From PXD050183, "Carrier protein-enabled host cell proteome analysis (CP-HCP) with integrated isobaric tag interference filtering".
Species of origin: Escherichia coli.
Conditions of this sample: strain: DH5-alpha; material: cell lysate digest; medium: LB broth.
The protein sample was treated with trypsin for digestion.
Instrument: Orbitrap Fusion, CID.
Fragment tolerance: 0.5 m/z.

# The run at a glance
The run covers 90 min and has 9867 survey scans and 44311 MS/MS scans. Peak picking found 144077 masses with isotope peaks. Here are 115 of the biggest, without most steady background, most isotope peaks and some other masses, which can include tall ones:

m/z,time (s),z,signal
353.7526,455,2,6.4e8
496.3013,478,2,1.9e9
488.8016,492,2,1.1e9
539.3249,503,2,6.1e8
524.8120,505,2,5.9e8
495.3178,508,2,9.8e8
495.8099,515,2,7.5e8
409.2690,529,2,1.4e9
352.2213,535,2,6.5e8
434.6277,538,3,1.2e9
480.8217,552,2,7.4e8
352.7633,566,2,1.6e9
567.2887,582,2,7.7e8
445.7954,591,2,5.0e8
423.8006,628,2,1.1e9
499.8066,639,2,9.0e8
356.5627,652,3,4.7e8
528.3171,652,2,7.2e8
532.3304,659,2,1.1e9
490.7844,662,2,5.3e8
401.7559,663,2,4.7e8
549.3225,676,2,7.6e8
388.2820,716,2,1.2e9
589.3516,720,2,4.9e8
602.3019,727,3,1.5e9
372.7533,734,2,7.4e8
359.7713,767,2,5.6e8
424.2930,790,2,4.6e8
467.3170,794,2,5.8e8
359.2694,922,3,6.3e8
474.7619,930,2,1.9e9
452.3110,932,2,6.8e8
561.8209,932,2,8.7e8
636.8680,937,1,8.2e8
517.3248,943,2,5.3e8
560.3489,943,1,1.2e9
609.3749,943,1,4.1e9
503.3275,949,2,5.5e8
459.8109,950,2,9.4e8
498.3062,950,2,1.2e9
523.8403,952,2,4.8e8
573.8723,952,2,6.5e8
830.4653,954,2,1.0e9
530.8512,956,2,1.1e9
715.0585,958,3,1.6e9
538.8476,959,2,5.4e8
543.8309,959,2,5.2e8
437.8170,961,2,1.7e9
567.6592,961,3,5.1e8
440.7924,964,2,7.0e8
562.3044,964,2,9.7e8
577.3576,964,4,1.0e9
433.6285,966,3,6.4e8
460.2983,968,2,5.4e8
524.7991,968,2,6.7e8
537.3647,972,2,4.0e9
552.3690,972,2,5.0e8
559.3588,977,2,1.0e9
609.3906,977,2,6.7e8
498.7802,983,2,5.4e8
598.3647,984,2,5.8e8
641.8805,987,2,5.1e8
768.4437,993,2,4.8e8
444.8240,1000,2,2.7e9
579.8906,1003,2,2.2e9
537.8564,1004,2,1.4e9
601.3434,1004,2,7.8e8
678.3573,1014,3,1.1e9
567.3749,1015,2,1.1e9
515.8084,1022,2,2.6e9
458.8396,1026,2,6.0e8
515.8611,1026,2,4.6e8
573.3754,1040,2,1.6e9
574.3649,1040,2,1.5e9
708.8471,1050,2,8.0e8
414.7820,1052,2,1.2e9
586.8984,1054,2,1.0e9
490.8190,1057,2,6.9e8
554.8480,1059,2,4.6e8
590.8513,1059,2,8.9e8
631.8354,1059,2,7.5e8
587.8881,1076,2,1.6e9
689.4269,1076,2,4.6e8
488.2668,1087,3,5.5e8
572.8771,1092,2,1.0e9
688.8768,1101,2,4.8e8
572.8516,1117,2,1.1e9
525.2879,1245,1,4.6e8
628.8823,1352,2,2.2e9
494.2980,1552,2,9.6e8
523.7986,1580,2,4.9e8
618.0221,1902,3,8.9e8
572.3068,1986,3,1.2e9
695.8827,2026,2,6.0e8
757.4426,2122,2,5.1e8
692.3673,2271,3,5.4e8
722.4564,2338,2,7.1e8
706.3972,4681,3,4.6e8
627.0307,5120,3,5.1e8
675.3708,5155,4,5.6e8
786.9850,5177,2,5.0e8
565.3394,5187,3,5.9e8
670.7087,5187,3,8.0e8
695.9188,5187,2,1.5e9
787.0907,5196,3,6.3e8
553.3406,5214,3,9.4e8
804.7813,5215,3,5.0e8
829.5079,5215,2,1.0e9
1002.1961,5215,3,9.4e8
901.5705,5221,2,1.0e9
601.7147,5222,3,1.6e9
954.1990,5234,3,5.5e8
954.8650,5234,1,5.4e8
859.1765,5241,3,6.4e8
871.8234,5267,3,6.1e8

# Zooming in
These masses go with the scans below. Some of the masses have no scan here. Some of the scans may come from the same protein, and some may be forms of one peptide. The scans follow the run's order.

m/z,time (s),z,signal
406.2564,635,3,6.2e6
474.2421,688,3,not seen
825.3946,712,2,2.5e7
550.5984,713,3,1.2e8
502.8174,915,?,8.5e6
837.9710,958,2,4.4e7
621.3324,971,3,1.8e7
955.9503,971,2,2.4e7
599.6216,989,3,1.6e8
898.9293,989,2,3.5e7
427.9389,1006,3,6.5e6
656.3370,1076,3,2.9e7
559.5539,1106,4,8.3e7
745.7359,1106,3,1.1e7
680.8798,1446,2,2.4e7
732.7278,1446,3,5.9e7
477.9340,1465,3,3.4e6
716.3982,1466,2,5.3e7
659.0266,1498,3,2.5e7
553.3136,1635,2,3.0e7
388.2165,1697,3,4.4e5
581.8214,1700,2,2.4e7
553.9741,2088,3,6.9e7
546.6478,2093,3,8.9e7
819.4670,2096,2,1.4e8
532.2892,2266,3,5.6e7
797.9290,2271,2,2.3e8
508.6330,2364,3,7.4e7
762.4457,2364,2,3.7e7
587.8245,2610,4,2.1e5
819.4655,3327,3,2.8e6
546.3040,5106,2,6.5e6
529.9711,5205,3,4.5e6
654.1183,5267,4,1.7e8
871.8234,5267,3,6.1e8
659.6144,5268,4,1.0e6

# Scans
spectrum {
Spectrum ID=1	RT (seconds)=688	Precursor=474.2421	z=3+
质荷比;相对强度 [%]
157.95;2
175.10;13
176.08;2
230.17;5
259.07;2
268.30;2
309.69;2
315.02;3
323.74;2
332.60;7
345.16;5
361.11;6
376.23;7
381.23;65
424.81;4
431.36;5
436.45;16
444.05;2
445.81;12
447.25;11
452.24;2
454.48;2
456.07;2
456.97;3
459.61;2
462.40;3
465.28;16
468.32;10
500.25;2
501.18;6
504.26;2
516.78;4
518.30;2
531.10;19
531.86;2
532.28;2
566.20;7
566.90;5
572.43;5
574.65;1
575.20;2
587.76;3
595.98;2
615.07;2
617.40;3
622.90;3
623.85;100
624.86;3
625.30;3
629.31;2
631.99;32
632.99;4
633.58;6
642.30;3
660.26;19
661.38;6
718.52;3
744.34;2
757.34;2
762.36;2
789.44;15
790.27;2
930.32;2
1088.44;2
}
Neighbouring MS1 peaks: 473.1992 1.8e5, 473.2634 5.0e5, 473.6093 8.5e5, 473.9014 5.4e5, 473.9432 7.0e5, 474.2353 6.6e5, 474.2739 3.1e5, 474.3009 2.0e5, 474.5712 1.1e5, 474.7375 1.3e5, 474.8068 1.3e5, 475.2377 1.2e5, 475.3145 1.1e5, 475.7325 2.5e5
Peak annotations: 175.10 y1 +R; 660.26 y6; 259.07 b2(2+) +[TMT6plex]-MR; 381.23 b4(2+) +ED; 445.81 b5(2+) +E; 566.20 b8(2+) +GLA; 623.85 b9(2+) +D; 642.30 y6-H2O; 629.31 b3-NH3; 744.34 b4-NH3; 930.32 b6-NH3; 465.28 b6-H2O(2+); 468.32 prec-H2O(3+); 661.38 y6 M+1
Proposed peptide: [TMT6plex]-MREDEGLADR
Certainty: 0.99

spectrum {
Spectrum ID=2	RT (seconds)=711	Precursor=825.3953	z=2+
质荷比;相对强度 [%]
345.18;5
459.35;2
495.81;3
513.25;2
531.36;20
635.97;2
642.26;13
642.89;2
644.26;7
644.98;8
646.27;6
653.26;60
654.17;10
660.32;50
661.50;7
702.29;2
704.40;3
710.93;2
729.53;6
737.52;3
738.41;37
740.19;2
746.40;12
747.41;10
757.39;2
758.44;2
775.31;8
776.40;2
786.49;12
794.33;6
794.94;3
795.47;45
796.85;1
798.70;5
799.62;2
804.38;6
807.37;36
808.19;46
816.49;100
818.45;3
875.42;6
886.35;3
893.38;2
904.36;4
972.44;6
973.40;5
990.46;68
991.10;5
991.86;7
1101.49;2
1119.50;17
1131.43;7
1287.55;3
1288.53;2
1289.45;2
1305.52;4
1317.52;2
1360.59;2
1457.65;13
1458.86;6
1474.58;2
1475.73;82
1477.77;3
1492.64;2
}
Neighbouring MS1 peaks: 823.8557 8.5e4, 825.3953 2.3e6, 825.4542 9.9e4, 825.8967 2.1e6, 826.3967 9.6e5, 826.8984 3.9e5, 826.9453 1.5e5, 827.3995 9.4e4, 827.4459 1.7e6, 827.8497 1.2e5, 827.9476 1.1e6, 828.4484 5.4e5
Against scan 1, the neutral mass is about 229.07 Da heavier. Shared peaks include that scan's y6. Shifted by that mass, divided by the ion's charge: that scan's b4(2+) to 495.81 (b6(2+) here), b9(2+) to 738.41 (b11(2+) here).
Peak annotations: 531.36 y5; 660.32 y6 +E; 775.31 y7 +D; 904.36 y8 +E; 1305.52 y11 +NMR; 653.26 y11(2+); 345.18 b1 +[TMT6plex]-D; 746.40 b4 +NMR; 875.42 b5 +E; 990.46 b6 +D; 495.81 b6(2+); 1119.50 b7 +E; 1360.59 b10 +GLA; 1475.73 b11 +D; 738.41 b11(2+); 513.25 y5-H2O; 642.26 y6-H2O; 757.39 y7-H2O; 886.35 y8-H2O; 1287.55 y11-H2O; 644.26 y11-H2O(2+); 972.44 b6-H2O; 1101.49 b7-H2O; 1457.65 b11-H2O; 816.49 prec-H2O(2+); 661.50 y6 M+1; 776.40 y7 M+1
Proposed peptide: [TMT6plex]-DNMREDEGLADR
Certainty: 0.99

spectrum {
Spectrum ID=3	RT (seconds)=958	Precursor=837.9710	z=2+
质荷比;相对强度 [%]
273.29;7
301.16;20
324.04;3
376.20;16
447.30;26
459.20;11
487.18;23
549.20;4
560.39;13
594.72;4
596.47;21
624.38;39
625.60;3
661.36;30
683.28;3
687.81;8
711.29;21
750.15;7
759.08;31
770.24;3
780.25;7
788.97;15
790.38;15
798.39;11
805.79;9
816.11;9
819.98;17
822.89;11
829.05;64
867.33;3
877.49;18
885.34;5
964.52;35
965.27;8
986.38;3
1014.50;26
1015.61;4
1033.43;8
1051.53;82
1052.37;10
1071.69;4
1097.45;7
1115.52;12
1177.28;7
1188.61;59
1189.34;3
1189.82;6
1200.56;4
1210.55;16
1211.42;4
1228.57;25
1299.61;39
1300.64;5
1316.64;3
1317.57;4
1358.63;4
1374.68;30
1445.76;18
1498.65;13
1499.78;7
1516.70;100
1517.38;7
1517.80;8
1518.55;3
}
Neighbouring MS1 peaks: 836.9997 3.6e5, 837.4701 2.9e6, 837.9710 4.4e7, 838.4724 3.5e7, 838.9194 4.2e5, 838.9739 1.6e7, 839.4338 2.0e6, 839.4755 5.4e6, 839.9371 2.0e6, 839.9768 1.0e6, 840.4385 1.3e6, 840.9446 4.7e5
Peak annotations: 376.20 y1 +K[TMT6plex]; 447.30 y2 +A; 560.39 y3 +I; 661.36 y4 +T; 790.38 y5 +E; 877.49 y6 +S; 964.52 y7 +S; 1051.53 y8 +S; 1188.61 y9 +H; 594.72 y9(2+); 1374.68 y10 +W; 687.81 y10(2+); 301.16 b1 +[TMT6plex]-A; 487.18 b2 +W; 624.38 b3 +H; 711.29 b4 +S; 798.39 b5 +S; 885.34 b6 +S; 1014.50 b7 +E; 1115.52 b8 +T; 1228.57 b9 +I; 1299.61 b10 +A; 780.25 b5-H2O; 867.33 b6-H2O; 1097.45 b8-H2O; 1210.55 b9-H2O; 273.29 a1; 459.20 a2; 683.28 a4; 986.38 a7; 1200.56 a9; 829.05 prec-H2O(2+); 1015.61 b7 M+1; 1052.37 y8 M+1; 1211.42 b9-H2O M+1; 1300.64 b10 M+1
Proposed peptide: [TMT6plex]-AWHSSSETIAK[TMT6plex]
Certainty: 0.99

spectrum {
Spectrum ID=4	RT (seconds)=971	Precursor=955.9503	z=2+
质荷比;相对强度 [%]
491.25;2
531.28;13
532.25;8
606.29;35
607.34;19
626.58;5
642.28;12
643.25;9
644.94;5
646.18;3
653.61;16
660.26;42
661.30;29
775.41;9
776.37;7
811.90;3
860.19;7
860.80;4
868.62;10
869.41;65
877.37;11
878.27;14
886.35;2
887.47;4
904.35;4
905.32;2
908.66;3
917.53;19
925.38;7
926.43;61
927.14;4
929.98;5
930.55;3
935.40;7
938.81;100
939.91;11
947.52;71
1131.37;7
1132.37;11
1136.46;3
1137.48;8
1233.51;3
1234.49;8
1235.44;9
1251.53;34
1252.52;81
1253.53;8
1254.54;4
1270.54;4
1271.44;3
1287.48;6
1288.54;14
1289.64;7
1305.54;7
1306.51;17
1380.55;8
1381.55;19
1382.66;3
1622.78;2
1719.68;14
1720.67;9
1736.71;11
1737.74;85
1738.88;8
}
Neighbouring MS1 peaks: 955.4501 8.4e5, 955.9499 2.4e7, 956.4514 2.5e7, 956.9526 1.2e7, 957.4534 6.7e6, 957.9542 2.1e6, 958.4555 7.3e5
Against scan 2, the neutral mass is about 261.11 Da heavier. Shared peaks include that scan's y5, y6, y7, y8, y11 and y11(2+). Shifted by that mass: scan 2's b1 to 606.29 (b3 here), b5 to 1136.46 (b7 here), b6 to 1251.53 (b8 here), b7 to 1380.55 (b9 here), b11 to 1736.71 (b13 here).
Peak annotations: 531.28 y5; 660.26 y6 +E; 775.41 y7 +D; 904.35 y8 +E; 1305.54 y11 +NMR; 653.61 y11(2+); 491.25 b2 +[TMT6plex]-NF; 606.29 b3 +D; 1136.46 b7; 1251.53 b8 +D; 1380.55 b9 +E; 1736.71 b13; 642.28 y6-H2O; 886.35 y8-H2O; 887.47 y8-NH3; 1287.48 y11-H2O; 1288.54 y11-NH3; 1233.51 b8-H2O; 1234.49 b8-NH3; 1719.68 b13-NH3; 905.32 y8 M+1; 1289.64 y11-NH3 M+1; 1720.67 b13-NH3 M+1
Proposed peptide: [TMT6plex]-NFDNMREDEGLADR
Certainty: 0.99

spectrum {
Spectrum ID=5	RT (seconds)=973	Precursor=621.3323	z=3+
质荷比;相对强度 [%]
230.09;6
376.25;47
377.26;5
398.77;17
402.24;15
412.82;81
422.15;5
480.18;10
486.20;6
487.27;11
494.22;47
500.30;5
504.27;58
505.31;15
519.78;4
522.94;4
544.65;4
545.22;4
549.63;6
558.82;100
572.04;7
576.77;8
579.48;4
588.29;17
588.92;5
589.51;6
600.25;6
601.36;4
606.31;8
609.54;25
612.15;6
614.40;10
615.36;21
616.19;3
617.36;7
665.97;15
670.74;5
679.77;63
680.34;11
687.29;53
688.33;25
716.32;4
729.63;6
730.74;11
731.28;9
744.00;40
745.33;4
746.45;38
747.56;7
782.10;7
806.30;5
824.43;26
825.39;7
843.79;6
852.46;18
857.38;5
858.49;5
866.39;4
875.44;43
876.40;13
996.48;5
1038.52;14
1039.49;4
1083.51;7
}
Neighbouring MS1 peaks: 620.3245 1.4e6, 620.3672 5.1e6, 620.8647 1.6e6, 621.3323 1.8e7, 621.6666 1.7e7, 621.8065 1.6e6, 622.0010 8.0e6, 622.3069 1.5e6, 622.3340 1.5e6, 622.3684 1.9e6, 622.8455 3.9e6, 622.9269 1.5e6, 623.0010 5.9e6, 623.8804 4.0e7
Peak annotations: 376.25 y1 +K[TMT6plex]; 504.27 y2 +Q; 617.36 y3 +L; 746.45 y4 +E; 875.44 y5 +E; 1038.52 y6 +Y; 519.78 y6(2+); 588.29 y7(2+) +H; 730.74 y10(2+) +VAD; 402.24 b2 +[TMT6plex]-GD; 687.29 b5 +VAD; 824.43 b6 +H; 412.82 b6(2+); 494.22 b7(2+) +Y; 558.82 b8(2+) +E; 679.77 b10(2+) +EL; 744.00 b11(2+) +Q; 487.27 y2-NH3; 857.38 y5-H2O; 858.49 y5-NH3; 614.40 b9-H2O(2+); 615.36 prec-H2O(3+); 377.26 y1 M+1; 505.31 y2 M+1; 688.33 b5 M+1; 747.56 y4 M+1; 825.39 b6 M+1; 876.40 y5 M+1; 1039.49 y6 M+1
Proposed peptide: [TMT6plex]-GDVADHYEELQK[TMT6plex]
Certainty: 0.99

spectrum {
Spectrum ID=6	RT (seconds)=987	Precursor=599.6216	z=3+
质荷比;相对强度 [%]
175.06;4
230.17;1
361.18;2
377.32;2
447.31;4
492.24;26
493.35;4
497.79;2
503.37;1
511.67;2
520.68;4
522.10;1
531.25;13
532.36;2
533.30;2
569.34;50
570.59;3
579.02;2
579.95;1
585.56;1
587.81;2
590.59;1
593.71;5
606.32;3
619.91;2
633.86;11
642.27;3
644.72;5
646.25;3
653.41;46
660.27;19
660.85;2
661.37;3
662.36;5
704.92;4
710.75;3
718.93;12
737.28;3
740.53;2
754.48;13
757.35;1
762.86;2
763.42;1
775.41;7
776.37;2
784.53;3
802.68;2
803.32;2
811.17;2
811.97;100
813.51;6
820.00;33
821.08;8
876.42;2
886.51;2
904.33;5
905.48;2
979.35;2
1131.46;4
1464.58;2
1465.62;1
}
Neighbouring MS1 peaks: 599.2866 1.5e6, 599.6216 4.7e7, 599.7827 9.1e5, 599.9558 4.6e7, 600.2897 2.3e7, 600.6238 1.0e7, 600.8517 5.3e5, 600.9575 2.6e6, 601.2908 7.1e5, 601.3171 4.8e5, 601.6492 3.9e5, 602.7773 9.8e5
Relative to scan 4, this peptide measures about 114.04 Da lighter. Shared peaks include scan 4's y5, y6, y7, y8 and y11(2+). Shifted by that mass: that scan's b3 to 492.24 (b2 here).
Peak annotations: 175.06 y1 +R; 361.18 y3 +AD; 531.25 y5 +GL; 660.27 y6 +E; 775.41 y7 +D; 904.33 y8 +E; 653.41 y11(2+) +NMR; 710.75 y12(2+) +D; 492.24 b2 +[TMT6plex]-FD; 606.32 b3 +N; 737.28 b4 +M; 447.31 b5(2+) +R; 511.67 b6(2+) +E; 569.34 b7(2+) +D; 633.86 b8(2+) +E; 662.36 b9(2+) +G; 718.93 b10(2+) +L; 754.48 b11(2+) +A; 811.97 b12(2+) +D; 642.27 y6-H2O; 876.42 b5-NH3; 593.71 prec-H2O(3+); 493.35 b2 M+1; 532.36 y5 M+1; 776.37 y7 M+1; 905.48 y8 M+1
Proposed peptide: [TMT6plex]-FDNMREDEGLADR
Certainty: 0.99

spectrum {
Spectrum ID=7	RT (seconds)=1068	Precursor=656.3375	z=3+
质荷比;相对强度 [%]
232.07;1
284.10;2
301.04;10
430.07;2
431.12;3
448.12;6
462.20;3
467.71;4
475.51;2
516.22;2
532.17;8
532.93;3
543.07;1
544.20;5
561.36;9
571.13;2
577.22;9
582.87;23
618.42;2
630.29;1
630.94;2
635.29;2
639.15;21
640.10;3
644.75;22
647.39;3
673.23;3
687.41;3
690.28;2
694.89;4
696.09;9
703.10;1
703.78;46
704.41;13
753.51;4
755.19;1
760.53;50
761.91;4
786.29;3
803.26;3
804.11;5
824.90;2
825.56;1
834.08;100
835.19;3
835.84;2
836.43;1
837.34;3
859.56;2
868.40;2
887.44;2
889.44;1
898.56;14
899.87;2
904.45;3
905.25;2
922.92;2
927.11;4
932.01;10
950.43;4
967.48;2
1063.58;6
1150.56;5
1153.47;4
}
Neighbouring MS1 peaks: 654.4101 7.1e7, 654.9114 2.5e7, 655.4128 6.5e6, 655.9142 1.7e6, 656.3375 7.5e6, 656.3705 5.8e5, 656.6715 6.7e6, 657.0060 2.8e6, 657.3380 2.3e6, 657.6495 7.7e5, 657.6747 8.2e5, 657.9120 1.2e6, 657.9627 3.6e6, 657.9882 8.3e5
Peak annotations: 462.20 y4; 577.22 y5 +D; 467.71 y6(2+) +K[TMT6plex]; 1063.58 y7 +E; 532.17 y7(2+); 582.87 y8(2+) +T; 639.15 y9(2+) +I; 703.78 y10(2+) +E; 760.53 y11(2+) +I; 834.08 y12(2+) +F; 898.56 y13(2+) +E; 927.11 y14(2+) +G; 301.04 b3 +NGE; 448.12 b4 +F; 561.36 b5 +I; 690.28 b6 +E; 803.26 b7 +I; 904.45 b8 +T; 696.09 b10(2+) +EK[TMT6plex]; 753.51 b11(2+) +D; 804.11 b12(2+) +T; 868.40 b13(2+) +E; 694.89 y10-H2O(2+); 824.90 y12-H2O(2+); 431.12 b4-NH3; 544.20 b5-NH3; 673.23 b6-NH3; 786.29 b7-NH3
Proposed peptide: NGEFIEITEK[TMT6plex]DTEGR
Certainty: 0.99

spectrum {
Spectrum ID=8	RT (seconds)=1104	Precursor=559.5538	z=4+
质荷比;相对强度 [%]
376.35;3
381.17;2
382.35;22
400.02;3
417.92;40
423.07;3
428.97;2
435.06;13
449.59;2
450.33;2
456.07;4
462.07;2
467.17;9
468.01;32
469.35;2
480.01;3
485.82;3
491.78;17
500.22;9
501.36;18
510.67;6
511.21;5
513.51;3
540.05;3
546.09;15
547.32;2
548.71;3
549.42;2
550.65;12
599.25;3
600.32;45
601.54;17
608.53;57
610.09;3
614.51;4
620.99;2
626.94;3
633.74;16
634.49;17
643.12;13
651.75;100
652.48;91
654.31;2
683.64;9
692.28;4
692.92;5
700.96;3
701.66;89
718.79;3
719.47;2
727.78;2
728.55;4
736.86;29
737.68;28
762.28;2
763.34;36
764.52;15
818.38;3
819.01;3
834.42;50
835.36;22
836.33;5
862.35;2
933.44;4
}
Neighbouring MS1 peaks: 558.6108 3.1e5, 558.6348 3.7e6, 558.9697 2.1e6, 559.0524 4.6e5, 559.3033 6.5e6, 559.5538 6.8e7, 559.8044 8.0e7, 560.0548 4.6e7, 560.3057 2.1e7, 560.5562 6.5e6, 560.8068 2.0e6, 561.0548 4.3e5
Peak annotations: 376.35 y1 +K[TMT6plex]; 500.22 y6(2+); 608.53 y8(2+) +TD; 651.75 y9(2+) +S; 435.06 y9(3+); 701.66 y10(2+) +V; 468.01 y10(3+); 736.86 y11(2+) +A; 491.78 y11(3+); 818.38 y12(2+) +Y; 546.09 y12(3+); 501.36 b3 +[TMT6plex]-GVD; 600.32 b4 +V; 763.34 b5 +Y; 382.35 b5(2+); 834.42 b6 +A; 417.92 b6(2+); 933.44 b7 +V; 764.52 b5 M+1; 835.36 b6 M+1
Proposed peptide: [TMT6plex]-GVDVYAVSTDTHFTHK[TMT6plex]
Certainty: 0.99

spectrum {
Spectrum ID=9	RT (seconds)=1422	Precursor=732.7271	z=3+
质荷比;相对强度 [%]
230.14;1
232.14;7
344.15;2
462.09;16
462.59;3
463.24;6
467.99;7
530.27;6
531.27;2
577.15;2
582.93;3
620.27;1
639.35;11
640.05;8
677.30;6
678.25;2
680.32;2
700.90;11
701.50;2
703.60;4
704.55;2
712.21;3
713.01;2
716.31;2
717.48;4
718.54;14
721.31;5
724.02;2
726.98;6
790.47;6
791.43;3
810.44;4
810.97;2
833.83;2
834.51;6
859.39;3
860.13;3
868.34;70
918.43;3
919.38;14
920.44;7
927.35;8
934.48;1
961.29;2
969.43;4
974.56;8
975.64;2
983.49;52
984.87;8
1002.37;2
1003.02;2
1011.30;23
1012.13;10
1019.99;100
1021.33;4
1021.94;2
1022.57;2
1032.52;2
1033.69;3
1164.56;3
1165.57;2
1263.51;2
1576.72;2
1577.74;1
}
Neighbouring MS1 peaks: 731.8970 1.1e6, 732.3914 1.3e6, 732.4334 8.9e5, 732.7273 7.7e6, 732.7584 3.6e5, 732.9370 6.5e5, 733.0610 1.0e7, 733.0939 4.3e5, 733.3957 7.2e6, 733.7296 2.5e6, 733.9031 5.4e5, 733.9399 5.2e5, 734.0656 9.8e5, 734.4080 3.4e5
Relative to scan 7, the neutral mass is about 229.17 Da heavier. The peaks in common include that scan's y4, y6(2+), y8(2+), y9(2+), y12(2+) and y14(2+). Shifted by that mass: that scan's b3 to 530.27, b4 to 677.30, b5 to 790.47, b6 to 919.38, b7 to 1032.52.
Peak annotations: 232.14 y2 +GR; 462.09 y4 +TE; 934.48 y6 +K[TMT6plex]D; 467.99 y6(2+); 1164.56 y8 +TE; 582.93 y8(2+); 639.35 y9(2+) +I; 833.83 y12(2+) +FIE; 927.35 y14(2+) +GE; 530.27 b3 +[TMT6plex]-NGE; 677.30 b4 +F; 790.47 b5 +I; 919.38 b6 +E; 1032.52 b7 +I; 810.44 b10(2+) +TEK[TMT6plex]; 868.34 b11(2+) +D; 983.49 b13(2+) +TE; 1011.30 b14(2+) +G; 531.27 b3 M+1; 678.25 b4 M+1; 791.43 b5 M+1; 920.44 b6 M+1; 1165.57 y8 M+1
Proposed peptide: [TMT6plex]-NGEFIEITEK[TMT6plex]DTEGR
Certainty: 0.99

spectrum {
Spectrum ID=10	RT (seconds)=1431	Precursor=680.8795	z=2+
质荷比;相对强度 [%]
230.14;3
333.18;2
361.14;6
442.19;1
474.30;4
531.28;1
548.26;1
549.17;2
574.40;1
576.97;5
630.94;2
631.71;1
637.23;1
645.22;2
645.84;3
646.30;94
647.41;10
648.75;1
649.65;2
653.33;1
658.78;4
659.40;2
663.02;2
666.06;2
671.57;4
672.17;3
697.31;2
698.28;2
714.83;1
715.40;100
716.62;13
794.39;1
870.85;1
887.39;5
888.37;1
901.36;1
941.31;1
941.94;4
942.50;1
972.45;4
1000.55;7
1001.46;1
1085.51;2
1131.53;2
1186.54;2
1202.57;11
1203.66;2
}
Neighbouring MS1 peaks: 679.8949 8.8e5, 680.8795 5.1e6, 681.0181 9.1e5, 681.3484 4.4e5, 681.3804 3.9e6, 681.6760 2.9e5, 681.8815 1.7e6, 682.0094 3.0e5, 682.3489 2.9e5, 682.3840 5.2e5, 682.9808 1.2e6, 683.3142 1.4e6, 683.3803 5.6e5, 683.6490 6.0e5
Peak annotations: 715.40 y7; 887.39 y9 +GD; 1000.55 y10 +I; 361.14 b1 +[TMT6plex]-M; 474.30 b2 +I; 646.30 b4 +GD; 972.45 b8; 1085.51 b9 +L; 1186.54 b10 +T; 647.41 b4 M+1; 888.37 y9 M+1; 1001.46 y10 M+1
Proposed peptide: [TMT6plex]-MIGDPTGALTR
Certainty: 0.99

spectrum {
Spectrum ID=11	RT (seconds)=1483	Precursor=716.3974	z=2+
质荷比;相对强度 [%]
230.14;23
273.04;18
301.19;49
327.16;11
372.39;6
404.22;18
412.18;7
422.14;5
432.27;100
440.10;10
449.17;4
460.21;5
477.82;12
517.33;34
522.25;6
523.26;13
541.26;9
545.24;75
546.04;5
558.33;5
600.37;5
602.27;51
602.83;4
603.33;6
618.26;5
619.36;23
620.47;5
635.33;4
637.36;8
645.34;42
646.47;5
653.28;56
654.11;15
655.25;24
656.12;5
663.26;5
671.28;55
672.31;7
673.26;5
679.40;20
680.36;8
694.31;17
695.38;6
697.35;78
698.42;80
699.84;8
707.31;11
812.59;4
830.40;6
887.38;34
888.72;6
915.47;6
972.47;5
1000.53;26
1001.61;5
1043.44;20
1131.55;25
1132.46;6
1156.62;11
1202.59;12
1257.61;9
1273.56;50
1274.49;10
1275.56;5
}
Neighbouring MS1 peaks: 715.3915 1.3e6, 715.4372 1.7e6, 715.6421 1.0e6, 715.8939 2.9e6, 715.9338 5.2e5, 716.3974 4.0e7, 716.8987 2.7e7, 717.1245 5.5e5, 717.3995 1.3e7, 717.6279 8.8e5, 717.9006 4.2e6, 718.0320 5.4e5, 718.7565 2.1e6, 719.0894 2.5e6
Relative to scan 10, the neutral mass is about 71.04 Da heavier. The peaks in common include that scan's y9 and y10. Moved by the same mass: that scan's b1 to 432.27 (b2 here), b2 to 545.24 (b3 here), b8 to 1043.44 (b9 here), b9 to 1156.62 (b10 here), b10 to 1257.61 (b11 here).
Peak annotations: 460.21 y4; 618.26 y6 +TG; 830.40 y8 +DP; 887.38 y9 +G; 1000.53 y10 +I; 1131.55 y11 +M; 301.19 b1 +[TMT6plex]-A; 432.27 b2 +M; 545.24 b3 +I; 602.27 b4 +G; 915.47 b7 +DPT; 972.47 b8 +G; 1043.44 b9 +A; 1156.62 b10 +L; 1257.61 b11 +T; 600.37 y6-H2O; 273.04 a1; 404.22 a2; 517.33 y5 or a3; 707.31 prec-H2O(2+); 1001.61 y10 M+1; 1132.46 y11 M+1
Proposed peptide: [TMT6plex]-AMIGDPTGALTR
Certainty: 0.99

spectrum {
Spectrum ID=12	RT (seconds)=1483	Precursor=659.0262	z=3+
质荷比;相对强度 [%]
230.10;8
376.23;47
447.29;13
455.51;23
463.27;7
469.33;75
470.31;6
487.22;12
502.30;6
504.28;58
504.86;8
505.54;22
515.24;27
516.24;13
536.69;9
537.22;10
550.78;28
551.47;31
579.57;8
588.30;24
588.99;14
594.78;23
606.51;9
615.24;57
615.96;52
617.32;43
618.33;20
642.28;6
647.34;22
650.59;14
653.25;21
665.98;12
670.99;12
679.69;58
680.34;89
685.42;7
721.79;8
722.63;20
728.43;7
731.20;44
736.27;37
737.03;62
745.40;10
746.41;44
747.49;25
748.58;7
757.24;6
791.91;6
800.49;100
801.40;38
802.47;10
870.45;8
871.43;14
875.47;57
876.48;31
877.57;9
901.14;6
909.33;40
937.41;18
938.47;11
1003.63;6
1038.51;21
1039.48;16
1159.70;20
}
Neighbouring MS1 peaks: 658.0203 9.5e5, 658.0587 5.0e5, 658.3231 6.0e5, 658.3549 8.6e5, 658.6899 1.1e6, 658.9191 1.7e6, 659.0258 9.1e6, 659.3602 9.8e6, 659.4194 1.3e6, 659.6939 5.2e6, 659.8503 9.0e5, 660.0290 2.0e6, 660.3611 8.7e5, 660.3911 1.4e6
Against scan 5, the neutral mass is about 113.08 Da heavier. The peaks in common include that scan's y1, y2, y3, y4, y5, y6, y7(2+) and y10(2+). Moved by the same mass, divided by the ion's charge: scan 5's b2 to 515.24 (b3 here), b6 to 937.41 (b7 here), b6(2+) to 469.33 (b7(2+) here), b7(2+) to 550.78 (b8(2+) here), b8(2+) to 615.24 (b9(2+) here).
Peak annotations: 376.23 y1 +K[TMT6plex]; 504.28 y2 +Q; 617.32 y3 +L; 746.41 y4 +E; 875.47 y5 +E; 1038.51 y6 +Y; 588.30 y7(2+) +H; 731.20 y10(2+) +VAD; 515.24 b3 +[TMT6plex]-LGD; 685.42 b5 +VA; 937.41 b7 +DH; 469.33 b7(2+); 550.78 b8(2+) +Y; 615.24 b9(2+) +E; 679.69 b10(2+) +E; 736.27 b11(2+) +L; 800.49 b12(2+) +Q; 728.43 y4-H2O; 721.79 y10-H2O(2+); 670.99 b10-H2O(2+); 487.22 a3 or y2-NH3; 653.25 prec-H2O(3+); 516.24 b3 M+1; 618.33 y3 M+1; 747.49 y4 M+1; 876.48 y5 M+1; 938.47 b7 M+1; 1039.48 y6 M+1
Proposed peptide: [TMT6plex]-LGDVADHYEELQK[TMT6plex]
Certainty: 0.99

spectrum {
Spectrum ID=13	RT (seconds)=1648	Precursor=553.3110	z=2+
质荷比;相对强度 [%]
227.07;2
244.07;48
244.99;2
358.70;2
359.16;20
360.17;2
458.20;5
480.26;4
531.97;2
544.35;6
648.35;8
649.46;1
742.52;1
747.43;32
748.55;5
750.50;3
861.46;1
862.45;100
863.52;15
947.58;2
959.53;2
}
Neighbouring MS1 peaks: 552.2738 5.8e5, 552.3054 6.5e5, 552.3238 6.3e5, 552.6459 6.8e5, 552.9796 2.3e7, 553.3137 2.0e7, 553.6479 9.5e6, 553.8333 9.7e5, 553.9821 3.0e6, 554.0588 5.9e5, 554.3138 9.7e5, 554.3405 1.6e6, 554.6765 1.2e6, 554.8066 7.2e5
Peak annotations: 244.07 y2 +PQ; 359.16 y3 +D; 458.20 y4 +V; 648.35 b4; 747.43 b5 +V; 862.45 b6 +D; 959.53 b7 +P; 227.07 y2-NH3; 544.35 prec-H2O(2+); 360.17 y3 M+1; 649.46 b4 M+1; 748.55 b5 M+1; 863.52 b6 M+1
Proposed peptide: [TMT6plex]-ATFVVDPQ
Certainty: 0.99

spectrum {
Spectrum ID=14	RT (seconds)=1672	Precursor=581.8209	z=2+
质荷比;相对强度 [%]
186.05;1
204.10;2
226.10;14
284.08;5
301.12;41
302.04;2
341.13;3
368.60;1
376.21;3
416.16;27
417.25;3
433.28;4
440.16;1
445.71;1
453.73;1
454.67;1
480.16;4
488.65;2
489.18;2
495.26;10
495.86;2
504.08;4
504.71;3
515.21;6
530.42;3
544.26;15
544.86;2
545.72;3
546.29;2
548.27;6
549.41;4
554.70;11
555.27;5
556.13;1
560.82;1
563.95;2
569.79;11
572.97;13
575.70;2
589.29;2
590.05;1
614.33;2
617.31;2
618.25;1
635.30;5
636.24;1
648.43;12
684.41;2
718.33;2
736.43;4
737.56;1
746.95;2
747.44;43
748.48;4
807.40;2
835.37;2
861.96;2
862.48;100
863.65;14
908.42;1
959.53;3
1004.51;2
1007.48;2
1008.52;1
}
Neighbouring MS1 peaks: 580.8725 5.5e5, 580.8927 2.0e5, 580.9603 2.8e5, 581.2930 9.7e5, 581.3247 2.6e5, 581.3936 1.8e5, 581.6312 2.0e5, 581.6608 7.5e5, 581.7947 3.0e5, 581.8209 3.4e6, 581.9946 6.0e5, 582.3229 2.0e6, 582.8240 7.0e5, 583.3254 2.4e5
Relative to scan 13, the neutral mass is about 57.02 Da heavier. Recurring here: that scan's b4, b5 and b7. Shifted by that mass: that scan's y2 to 301.12 (y3 here), y3 to 416.16 (y4 here), y4 to 515.21 (y5 here).
Peak annotations: 204.10 y2 +QG; 301.12 y3 +P; 416.16 y4 +D; 515.21 y5 +V; 648.43 b4; 747.44 b5 +V; 959.53 b7 +DP; 284.08 y3-NH3; 862.48 y8 or b6; 572.97 prec-H2O(2+); 417.25 y4 M+1; 748.48 b5 M+1
Proposed peptide: [TMT6plex]-ATFVVDPQG
Certainty: 0.99

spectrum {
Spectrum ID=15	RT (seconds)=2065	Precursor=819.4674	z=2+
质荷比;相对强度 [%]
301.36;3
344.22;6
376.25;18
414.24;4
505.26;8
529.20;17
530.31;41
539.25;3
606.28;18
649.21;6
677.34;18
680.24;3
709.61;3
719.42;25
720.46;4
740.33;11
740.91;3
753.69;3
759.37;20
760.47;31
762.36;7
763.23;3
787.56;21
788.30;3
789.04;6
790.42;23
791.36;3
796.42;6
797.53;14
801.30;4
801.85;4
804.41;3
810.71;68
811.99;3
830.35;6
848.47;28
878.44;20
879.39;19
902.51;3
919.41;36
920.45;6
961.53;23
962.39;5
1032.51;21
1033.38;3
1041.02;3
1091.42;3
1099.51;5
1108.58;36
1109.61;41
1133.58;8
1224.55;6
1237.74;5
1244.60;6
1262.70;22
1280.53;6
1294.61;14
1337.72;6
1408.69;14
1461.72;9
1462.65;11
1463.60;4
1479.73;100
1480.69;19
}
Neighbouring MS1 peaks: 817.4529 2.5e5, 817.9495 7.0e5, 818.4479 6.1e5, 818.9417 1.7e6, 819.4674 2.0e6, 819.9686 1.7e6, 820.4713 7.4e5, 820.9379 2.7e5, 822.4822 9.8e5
Relative to scan 9, this peptide measures about 558.24 Da lighter. Shared peaks include scan 9's b3, b4, b5, b6 and b7. Shifted by that mass: that scan's y6 to 376.25 (y1 here), y8 to 606.28 (y3 here).
Peak annotations: 376.25 y1 +K[TMT6plex]; 505.26 y2 +E; 606.28 y3 +T; 719.42 y4 +I; 848.47 y5 +E; 961.53 y6 +I; 1108.58 y7 +F; 1237.74 y8 +E; 1294.61 y9 +G; 344.22 b1 +[TMT6plex]-N; 530.31 b3 +GE; 677.34 b4 +F; 790.42 b5 +I; 919.41 b6 +E; 1032.51 b7 +I; 1133.58 b8 +T; 1262.70 b9 +E; 902.51 b6-NH3; 1244.60 b9-H2O; 762.36 a5; 810.71 prec-H2O(2+); 720.46 y4 M+1; 791.36 b5 M+1; 920.45 b6 M+1; 962.39 y6 M+1; 1033.38 b7 M+1
Proposed peptide: [TMT6plex]-NGEFIEITEK[TMT6plex]
Certainty: 0.99

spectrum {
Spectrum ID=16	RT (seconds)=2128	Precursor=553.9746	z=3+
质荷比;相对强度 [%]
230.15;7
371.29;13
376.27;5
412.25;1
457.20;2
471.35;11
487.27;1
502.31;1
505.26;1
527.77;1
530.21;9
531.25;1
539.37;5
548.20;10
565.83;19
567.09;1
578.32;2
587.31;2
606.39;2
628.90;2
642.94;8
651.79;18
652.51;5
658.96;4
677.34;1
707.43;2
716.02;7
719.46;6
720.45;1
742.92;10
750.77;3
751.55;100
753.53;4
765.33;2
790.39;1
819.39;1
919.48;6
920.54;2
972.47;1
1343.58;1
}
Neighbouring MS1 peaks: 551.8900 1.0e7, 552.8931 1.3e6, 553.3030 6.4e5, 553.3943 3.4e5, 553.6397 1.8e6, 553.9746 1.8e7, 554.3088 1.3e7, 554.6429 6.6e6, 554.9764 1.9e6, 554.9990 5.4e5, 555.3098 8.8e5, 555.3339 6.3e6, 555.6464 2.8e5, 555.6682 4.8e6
Relative to scan 15, the neutral mass is about 21.98 Da heavier. Shared peaks include scan 15's b3, b5, y1, y3 and y4.
Peak annotations: 376.27 y1 +K[TMT6plex]; 606.39 y3 +TE; 719.46 y4 +I; 565.83 y7(2+) +FIE[Cation:Na]; 658.96 y9(2+) +GE; 530.21 b3 +[TMT6plex]-NGE; 790.39 b5 +FI; 471.35 b6(2+) +E[Cation:Na]; 642.94 b9(2+) +ITE; 548.20 prec-H2O(3+); 531.25 b3 M+1; 720.45 y4 M+1
Proposed peptide: [TMT6plex]-NGEFIEITEK[TMT6plex] + a sodium ion in place of a proton (+21.982 Da) (site open)
Certainty: 0.90

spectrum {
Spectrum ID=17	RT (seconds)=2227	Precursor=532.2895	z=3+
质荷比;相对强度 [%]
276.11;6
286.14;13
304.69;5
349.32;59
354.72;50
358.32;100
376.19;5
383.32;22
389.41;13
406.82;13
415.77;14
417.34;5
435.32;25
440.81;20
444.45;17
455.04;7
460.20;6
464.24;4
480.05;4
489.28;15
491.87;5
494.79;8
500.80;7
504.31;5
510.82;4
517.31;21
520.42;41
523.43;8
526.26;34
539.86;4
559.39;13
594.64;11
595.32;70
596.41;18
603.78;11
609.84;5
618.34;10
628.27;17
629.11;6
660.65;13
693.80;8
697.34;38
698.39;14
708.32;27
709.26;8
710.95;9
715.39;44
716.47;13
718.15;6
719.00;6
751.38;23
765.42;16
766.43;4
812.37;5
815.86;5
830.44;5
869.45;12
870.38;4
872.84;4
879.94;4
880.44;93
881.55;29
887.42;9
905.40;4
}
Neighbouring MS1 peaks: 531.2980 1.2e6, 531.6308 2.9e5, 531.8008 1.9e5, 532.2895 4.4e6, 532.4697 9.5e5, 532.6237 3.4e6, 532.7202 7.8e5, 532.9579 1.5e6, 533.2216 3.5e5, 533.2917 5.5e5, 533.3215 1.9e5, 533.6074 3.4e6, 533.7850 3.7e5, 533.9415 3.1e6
Against scan 11, the neutral mass is about 163.07 Da heavier. Shared peaks include scan 11's y4, y6, y8 and y9. Moved by the same mass: that scan's b1 to 464.24 (b2 here), b2 to 595.32 (b3 here), b3 to 708.32 (b4 here), b4 to 765.42 (b5 here).
Peak annotations: 276.11 y2 +TR; 460.20 y4 +AL; 517.31 y5 +G; 618.34 y6 +T; 715.39 y7 +P; 358.32 y7(2+); 830.44 y8 +D; 415.77 y8(2+); 887.42 y9 +G; 444.45 y9(2+); 500.80 y10(2+) +I; 464.24 b2 +[TMT6plex]-YA; 595.32 b3 +M; 708.32 b4 +I; 354.72 b4(2+); 765.42 b5 +G; 880.44 b6 +D; 440.81 b6(2+); 489.28 b7(2+) +P; 539.86 b8(2+) +T; 603.78 b10(2+) +GA; 660.65 b11(2+) +L; 710.95 b12(2+) +T; 349.32 y7-H2O(2+); 406.82 y8-H2O(2+); 869.45 y9-H2O; 559.39 b9-H2O(2+); 526.26 prec-H2O(3+); 596.41 b3 M+1; 709.26 b4 M+1; 716.47 y7 M+1; 766.43 b5 M+1; 881.55 b6 M+1
Proposed peptide: [TMT6plex]-YAMIGDPTGALTR
Certainty: 0.99

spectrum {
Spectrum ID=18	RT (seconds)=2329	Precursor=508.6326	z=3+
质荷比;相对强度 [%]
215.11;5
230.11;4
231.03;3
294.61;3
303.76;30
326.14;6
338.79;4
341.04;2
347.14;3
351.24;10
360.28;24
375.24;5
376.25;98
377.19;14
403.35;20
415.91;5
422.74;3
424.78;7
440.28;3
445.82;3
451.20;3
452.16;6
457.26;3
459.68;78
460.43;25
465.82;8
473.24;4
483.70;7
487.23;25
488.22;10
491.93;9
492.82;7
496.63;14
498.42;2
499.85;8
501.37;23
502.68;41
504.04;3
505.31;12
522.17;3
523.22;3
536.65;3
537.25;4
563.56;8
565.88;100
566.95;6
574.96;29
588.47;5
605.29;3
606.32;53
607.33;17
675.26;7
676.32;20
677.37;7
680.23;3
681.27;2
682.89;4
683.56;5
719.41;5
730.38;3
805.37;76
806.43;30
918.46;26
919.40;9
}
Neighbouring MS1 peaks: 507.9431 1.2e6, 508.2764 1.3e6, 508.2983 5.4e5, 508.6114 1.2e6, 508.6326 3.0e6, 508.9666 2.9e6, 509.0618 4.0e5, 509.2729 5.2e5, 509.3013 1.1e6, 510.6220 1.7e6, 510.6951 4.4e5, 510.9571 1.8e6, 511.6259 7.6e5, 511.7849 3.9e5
Relative to scan 15, this peptide measures about 114.04 Da lighter. The peaks in common include that scan's y1, y2, y3 and y4. Moved by the same mass: scan 15's b5 to 676.32 (b4 here), b6 to 805.37 (b5 here), b7 to 918.46 (b6 here).
Peak annotations: 376.25 y1 +K[TMT6plex]; 505.31 y2 +E; 606.32 y3 +T; 303.76 y3(2+); 719.41 y4 +I; 360.28 y4(2+); 424.78 y5(2+) +E; 676.32 b4; 338.79 b4(2+); 805.37 b5 +E; 403.35 b5(2+); 918.46 b6 +I; 459.68 b6(2+); 574.96 b8(2+) +TE; 487.23 y2-H2O; 351.24 y4-H2O(2+); 501.37 b7-H2O(2+); 565.88 b8-H2O(2+); 502.68 prec-H2O(3+); 377.19 y1 M+1; 607.33 y3 M+1; 677.37 b4 M+1; 806.43 b5 M+1; 919.40 b6 M+1
Proposed peptide: [TMT6plex]-GEFIEITEK[TMT6plex]
Certainty: 0.99

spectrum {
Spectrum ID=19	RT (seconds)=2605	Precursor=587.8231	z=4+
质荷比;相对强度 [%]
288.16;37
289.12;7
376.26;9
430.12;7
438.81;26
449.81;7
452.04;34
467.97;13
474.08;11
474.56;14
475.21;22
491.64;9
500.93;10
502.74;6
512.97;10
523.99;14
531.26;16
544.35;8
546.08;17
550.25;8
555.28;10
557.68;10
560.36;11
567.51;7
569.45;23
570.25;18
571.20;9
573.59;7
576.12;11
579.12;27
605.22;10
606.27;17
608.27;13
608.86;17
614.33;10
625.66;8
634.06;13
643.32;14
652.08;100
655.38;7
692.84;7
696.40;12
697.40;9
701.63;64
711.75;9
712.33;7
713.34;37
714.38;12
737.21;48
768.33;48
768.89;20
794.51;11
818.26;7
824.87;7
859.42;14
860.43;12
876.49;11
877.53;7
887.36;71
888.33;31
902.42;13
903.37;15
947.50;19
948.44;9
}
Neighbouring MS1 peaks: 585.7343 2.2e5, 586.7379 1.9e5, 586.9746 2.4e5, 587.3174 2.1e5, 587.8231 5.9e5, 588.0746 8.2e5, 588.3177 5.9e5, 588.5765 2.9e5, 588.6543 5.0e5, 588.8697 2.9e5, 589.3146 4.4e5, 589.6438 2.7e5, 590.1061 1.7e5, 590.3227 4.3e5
Compared with scan 8, this peptide measures about 113.08 Da heavier. Recurring here: scan 8's y1, y8(2+), y9(2+), y10(2+) and y11(2+). Shifted by that mass: that scan's b4 to 713.34 (b5 here), b5 to 876.49 (b6 here), b6 to 947.50 (b7 here).
Peak annotations: 376.26 y1 +K[TMT6plex]; 449.81 y5(2+); 608.27 y8(2+) +TDT; 652.08 y9(2+) +S; 701.63 y10(2+) +V; 737.21 y11(2+) +A; 713.34 b5; 876.49 b6 +Y; 947.50 b7 +A; 523.99 b8(2+) +V; 567.51 b9(2+) +S; 794.51 b13(2+); 614.33 y3 or b4; 714.38 b5 M+1; 877.53 b6 M+1; 948.44 b7 M+1
Proposed peptide: [TMT6plex]-LGVDVYAVSTDTHFTHK[TMT6plex]
Certainty: 0.99

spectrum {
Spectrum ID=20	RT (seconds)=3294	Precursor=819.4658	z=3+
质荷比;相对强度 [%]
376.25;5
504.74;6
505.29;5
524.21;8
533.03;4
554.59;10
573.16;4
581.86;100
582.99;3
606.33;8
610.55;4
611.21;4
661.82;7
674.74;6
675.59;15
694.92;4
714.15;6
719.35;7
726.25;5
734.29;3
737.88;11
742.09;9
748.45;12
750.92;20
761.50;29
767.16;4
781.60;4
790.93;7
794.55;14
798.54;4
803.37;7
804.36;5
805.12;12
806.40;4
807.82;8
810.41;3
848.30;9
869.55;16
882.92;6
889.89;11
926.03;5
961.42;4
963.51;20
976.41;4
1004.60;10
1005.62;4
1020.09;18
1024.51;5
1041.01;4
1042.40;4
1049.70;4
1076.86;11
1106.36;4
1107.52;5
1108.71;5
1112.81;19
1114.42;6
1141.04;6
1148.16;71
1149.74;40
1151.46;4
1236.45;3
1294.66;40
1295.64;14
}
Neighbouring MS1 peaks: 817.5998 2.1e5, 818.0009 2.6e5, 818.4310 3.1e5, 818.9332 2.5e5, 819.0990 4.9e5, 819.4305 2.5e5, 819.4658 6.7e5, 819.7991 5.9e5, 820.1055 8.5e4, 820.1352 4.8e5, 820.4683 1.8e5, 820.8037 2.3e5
Relative to scan 15, the neutral mass is about 818.46 Da heavier. Recurring here: scan 15's y1, y2, y3, y4, y5, y6, y7 and y9.
Peak annotations: 376.25 y1 +K[TMT6plex]; 505.29 y2 +E; 606.33 y3 +T; 719.35 y4 +I; 848.30 y5 +E; 961.42 y6 +I; 1108.71 y7 +F; 554.59 y7(2+); 1294.66 y9 +GE; 581.86 b6(2+); 674.74 b8(2+) +GE; 748.45 b9(2+) +F; 805.12 b10(2+) +I; 869.55 b11(2+) +E; 926.03 b12(2+) +I; 976.41 b13(2+) +T; 1041.01 b14(2+) +E; 1295.64 y9 M+1
Proposed peptide: [TMT6plex]-NQAFK[TMT6plex]N[Deamidated]GEFIEITEK[TMT6plex]
Certainty: 0.98

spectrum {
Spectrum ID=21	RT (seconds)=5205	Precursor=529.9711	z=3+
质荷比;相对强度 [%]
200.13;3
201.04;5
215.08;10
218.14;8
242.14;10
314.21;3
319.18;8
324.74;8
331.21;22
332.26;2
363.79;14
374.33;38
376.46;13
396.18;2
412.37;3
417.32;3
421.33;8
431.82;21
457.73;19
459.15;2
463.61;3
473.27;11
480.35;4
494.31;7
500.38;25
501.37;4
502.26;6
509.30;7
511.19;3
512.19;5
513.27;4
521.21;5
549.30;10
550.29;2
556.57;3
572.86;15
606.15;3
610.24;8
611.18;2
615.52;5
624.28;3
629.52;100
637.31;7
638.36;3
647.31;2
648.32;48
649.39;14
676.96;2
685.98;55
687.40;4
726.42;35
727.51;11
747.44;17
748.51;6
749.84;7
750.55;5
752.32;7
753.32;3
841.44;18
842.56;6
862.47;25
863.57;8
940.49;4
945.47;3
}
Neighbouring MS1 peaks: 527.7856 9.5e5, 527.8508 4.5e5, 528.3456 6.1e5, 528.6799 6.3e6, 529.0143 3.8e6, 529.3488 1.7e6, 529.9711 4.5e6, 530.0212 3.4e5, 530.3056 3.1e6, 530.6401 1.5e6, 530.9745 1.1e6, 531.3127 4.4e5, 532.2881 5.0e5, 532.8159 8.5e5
Against scan 14, the neutral mass is about 425.26 Da heavier. Recurring here: that scan's b4 and b5. Moved by the same mass: scan 14's y3 to 726.42 (y7 here), y4 to 841.44 (y8 here), y5 to 940.49 (y9 here).
Peak annotations: 218.14 y2 +QA; 331.21 y3 +I; 726.42 y7; 841.44 y8 +D; 940.49 y9 +V; 549.30 b3 +[TMT6plex]-ATF; 648.32 b4 +V; 747.44 b5 +V; 862.47 b6 +D; 431.82 b6(2+); 480.35 b7(2+) +P; 572.86 b9(2+) +QG; 629.52 b10(2+) +I; 685.98 b11(2+) +I; 200.13 y2-H2O; 201.04 y2-NH3; 314.21 y3-NH3; 374.33 a2; 550.29 b3 M+1; 649.39 b4 M+1; 727.51 y7 M+1; 748.51 b5 M+1; 842.56 y8 M+1; 863.57 b6 M+1
Proposed peptide: [TMT6plex]-ATFVVDPQGIIQA
Certainty: 0.99

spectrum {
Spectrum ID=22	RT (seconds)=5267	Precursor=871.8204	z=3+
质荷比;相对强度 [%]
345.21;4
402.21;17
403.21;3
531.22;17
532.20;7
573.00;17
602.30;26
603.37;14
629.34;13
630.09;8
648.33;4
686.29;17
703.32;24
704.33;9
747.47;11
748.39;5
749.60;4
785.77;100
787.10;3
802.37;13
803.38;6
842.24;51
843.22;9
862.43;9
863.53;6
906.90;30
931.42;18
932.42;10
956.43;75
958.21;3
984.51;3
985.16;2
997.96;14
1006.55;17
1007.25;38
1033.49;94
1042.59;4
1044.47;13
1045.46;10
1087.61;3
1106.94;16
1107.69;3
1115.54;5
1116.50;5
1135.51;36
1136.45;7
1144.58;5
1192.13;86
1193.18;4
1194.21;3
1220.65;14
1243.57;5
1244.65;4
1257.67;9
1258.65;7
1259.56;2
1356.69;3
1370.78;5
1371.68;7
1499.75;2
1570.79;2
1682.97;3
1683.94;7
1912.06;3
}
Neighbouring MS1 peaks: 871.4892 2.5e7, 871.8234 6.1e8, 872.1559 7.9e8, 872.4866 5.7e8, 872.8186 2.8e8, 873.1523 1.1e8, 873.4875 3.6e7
Compared with scan 21, this peptide measures about 1025.55 Da heavier. Shared peaks include scan 21's b4, b5, b6, b9(2+) and b10(2+). Shifted by that mass: that scan's y2 to 1243.57 (y12 here), y3 to 1356.69 (y13 here).
Peak annotations: 345.21 y3 +IGR; 531.22 y5 +EG; 602.30 y6 +A; 703.32 y7 +T; 802.37 y8 +V; 931.42 y9 +E; 1044.47 y10 +I; 1115.54 y11 +A; 1243.57 y12 +Q; 1356.69 y13 +I; 1033.49 y20(2+); 648.33 b4; 747.47 b5 +V; 862.43 b6 +D; 1087.61 b8 +PQ; 1144.58 b9 +G; 573.00 b9(2+); 1257.67 b10 +I; 629.34 b10(2+); 1370.78 b11 +I; 785.77 b13(2+) +QA; 1682.97 b14 +I; 842.24 b14(2+); 906.90 b15(2+) +E; 956.43 b16(2+) +V; 1006.55 b17(2+) +T; 1135.51 b20(2+) +AEG; 1192.13 b21(2+) +I; 1220.65 b22(2+) +G; 402.21 y4 or b2; 686.29 y7-NH3 or b11(2+); 997.96 b17-H2O(2+) or b17-NH3(2+); 1106.94 y21(2+) or b19(2+); 532.20 y5 M+1; 704.33 y7 M+1; 748.39 b5 M+1; 803.38 y8 M+1; 863.53 b6 M+1; 932.42 y9 M+1; 1045.46 y10 M+1; 1244.65 y12 M+1; 1258.65 b10 M+1
Proposed peptide: [TMT6plex]-ATFVVDPQGIIQAIEVTAEGIGR
Certainty: 0.99

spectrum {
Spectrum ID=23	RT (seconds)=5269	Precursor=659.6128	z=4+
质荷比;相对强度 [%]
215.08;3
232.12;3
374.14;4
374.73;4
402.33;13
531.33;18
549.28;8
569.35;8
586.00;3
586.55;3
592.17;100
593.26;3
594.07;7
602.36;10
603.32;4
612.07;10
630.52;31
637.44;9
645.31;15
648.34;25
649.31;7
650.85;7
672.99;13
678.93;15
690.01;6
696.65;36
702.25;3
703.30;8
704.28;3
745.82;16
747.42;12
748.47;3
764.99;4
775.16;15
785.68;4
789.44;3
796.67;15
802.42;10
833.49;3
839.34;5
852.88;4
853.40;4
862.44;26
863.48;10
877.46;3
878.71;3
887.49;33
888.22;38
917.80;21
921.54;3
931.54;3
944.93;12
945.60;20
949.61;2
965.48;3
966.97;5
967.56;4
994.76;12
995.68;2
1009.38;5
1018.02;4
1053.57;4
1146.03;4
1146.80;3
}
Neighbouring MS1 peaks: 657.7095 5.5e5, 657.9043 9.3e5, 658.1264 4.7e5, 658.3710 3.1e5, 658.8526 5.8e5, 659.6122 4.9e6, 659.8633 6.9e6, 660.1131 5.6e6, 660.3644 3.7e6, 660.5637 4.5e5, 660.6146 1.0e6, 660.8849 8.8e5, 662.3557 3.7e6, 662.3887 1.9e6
Against scan 22, the neutral mass is about 21.98 Da heavier. The peaks in common include scan 22's b4, b5, b6, b13(2+), y5, y6, y7 and y8. Moved by the same mass, divided by the ion's charge: that scan's b15(2+) to 917.80, b16(2+) to 966.97, b20(2+) to 1146.03.
Peak annotations: 232.12 y2 +GR; 531.33 y5 +EGI; 602.36 y6 +A; 703.30 y7 +T; 802.42 y8 +V; 569.35 y11(2+) +AIE[Cation:Na]; 690.01 y13(2+) +IQ; 775.16 y15(2+) +GI; 887.49 y17(2+) +PQ; 944.93 y18(2+) +D; 994.76 y19(2+) +V; 549.28 b3 +[TMT6plex]-ATF; 648.34 b4 +V; 747.42 b5 +V; 862.44 b6 +D; 785.68 b13(2+); 917.80 b15(2+) +IE[Cation:Na]; 966.97 b16(2+) +V; 1146.03 b20(2+); 215.08 y2-NH3; 931.54 a7; 402.33 y4 or b2; 603.32 y6 M+1; 649.31 b4 M+1; 704.28 y7 M+1; 748.47 b5 M+1; 863.48 b6 M+1
Proposed peptide: [TMT6plex]-ATFVVDPQGIIQAIEVTAEGIGR, carrying a sodium ion in place of a proton (+21.982 Da) at an undetermined site
Certainty: 0.90

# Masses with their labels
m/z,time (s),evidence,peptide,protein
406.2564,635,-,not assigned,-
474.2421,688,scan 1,[TMT6plex]-MREDEGLADR,ahpC
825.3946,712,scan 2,[TMT6plex]-DNMREDEGLADR,ahpC
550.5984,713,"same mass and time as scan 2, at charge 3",[TMT6plex]-DNMREDEGLADR,ahpC
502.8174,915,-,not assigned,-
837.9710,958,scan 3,[TMT6plex]-AWHSSSETIAK[TMT6plex],ahpC
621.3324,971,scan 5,[TMT6plex]-GDVADHYEELQK[TMT6plex],ahpC
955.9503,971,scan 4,[TMT6plex]-NFDNMREDEGLADR,ahpC
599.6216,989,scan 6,[TMT6plex]-FDNMREDEGLADR,ahpC
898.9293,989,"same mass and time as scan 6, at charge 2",[TMT6plex]-FDNMREDEGLADR,ahpC
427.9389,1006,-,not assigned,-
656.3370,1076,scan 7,NGEFIEITEK[TMT6plex]DTEGR,ahpC
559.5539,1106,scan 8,[TMT6plex]-GVDVYAVSTDTHFTHK[TMT6plex],ahpC
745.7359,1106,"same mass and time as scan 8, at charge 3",[TMT6plex]-GVDVYAVSTDTHFTHK[TMT6plex],ahpC
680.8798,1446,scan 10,[TMT6plex]-MIGDPTGALTR,ahpC
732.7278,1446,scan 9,[TMT6plex]-NGEFIEITEK[TMT6plex]DTEGR,ahpC
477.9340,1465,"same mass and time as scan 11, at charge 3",[TMT6plex]-AMIGDPTGALTR,ahpC
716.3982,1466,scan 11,[TMT6plex]-AMIGDPTGALTR,ahpC
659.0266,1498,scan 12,[TMT6plex]-LGDVADHYEELQK[TMT6plex],ahpC
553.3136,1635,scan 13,[TMT6plex]-ATFVVDPQ,ahpC
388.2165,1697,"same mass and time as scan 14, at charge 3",[TMT6plex]-ATFVVDPQG,ahpC
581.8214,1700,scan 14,[TMT6plex]-ATFVVDPQG,ahpC
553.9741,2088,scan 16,"[TMT6plex]-NGEFIEITEK[TMT6plex], carrying a sodium ion in place of a proton (+21.982 Da) at an undetermined site",ahpC
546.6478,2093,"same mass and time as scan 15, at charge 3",[TMT6plex]-NGEFIEITEK[TMT6plex],ahpC
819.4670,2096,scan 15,[TMT6plex]-NGEFIEITEK[TMT6plex],ahpC
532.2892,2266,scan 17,[TMT6plex]-YAMIGDPTGALTR,ahpC
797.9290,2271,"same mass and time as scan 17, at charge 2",[TMT6plex]-YAMIGDPTGALTR,ahpC
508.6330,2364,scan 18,[TMT6plex]-GEFIEITEK[TMT6plex],ahpC
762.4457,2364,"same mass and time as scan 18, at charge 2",[TMT6plex]-GEFIEITEK[TMT6plex],ahpC
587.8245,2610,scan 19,[TMT6plex]-LGVDVYAVSTDTHFTHK[TMT6plex],ahpC
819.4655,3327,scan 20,[TMT6plex]-NQAFK[TMT6plex]N[Deamidated]GEFIEITEK[TMT6plex],ahpC
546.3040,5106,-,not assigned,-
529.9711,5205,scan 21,[TMT6plex]-ATFVVDPQGIIQA,ahpC
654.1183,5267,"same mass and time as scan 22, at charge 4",[TMT6plex]-ATFVVDPQGIIQAIEVTAEGIGR,ahpC
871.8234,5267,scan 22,[TMT6plex]-ATFVVDPQGIIQAIEVTAEGIGR,ahpC
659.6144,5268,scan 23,"[TMT6plex]-ATFVVDPQGIIQAIEVTAEGIGR and a sodium ion in place of a proton (+21.982 Da), position not fixed by the fragments",ahpC

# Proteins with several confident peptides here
- Scans 1, 2, 3, 4, 5, 6, 7, 8, 9, 10, 11, 12, 13, 14, 15, 16, 17, 18, 19, 20, 21, 22 and 23: 20 peptides of Alkyl hydroperoxide reductase C (ahpC, P0AE10). These scans cover residues 13-32, 51-91 and 94-143 of its 187 residues.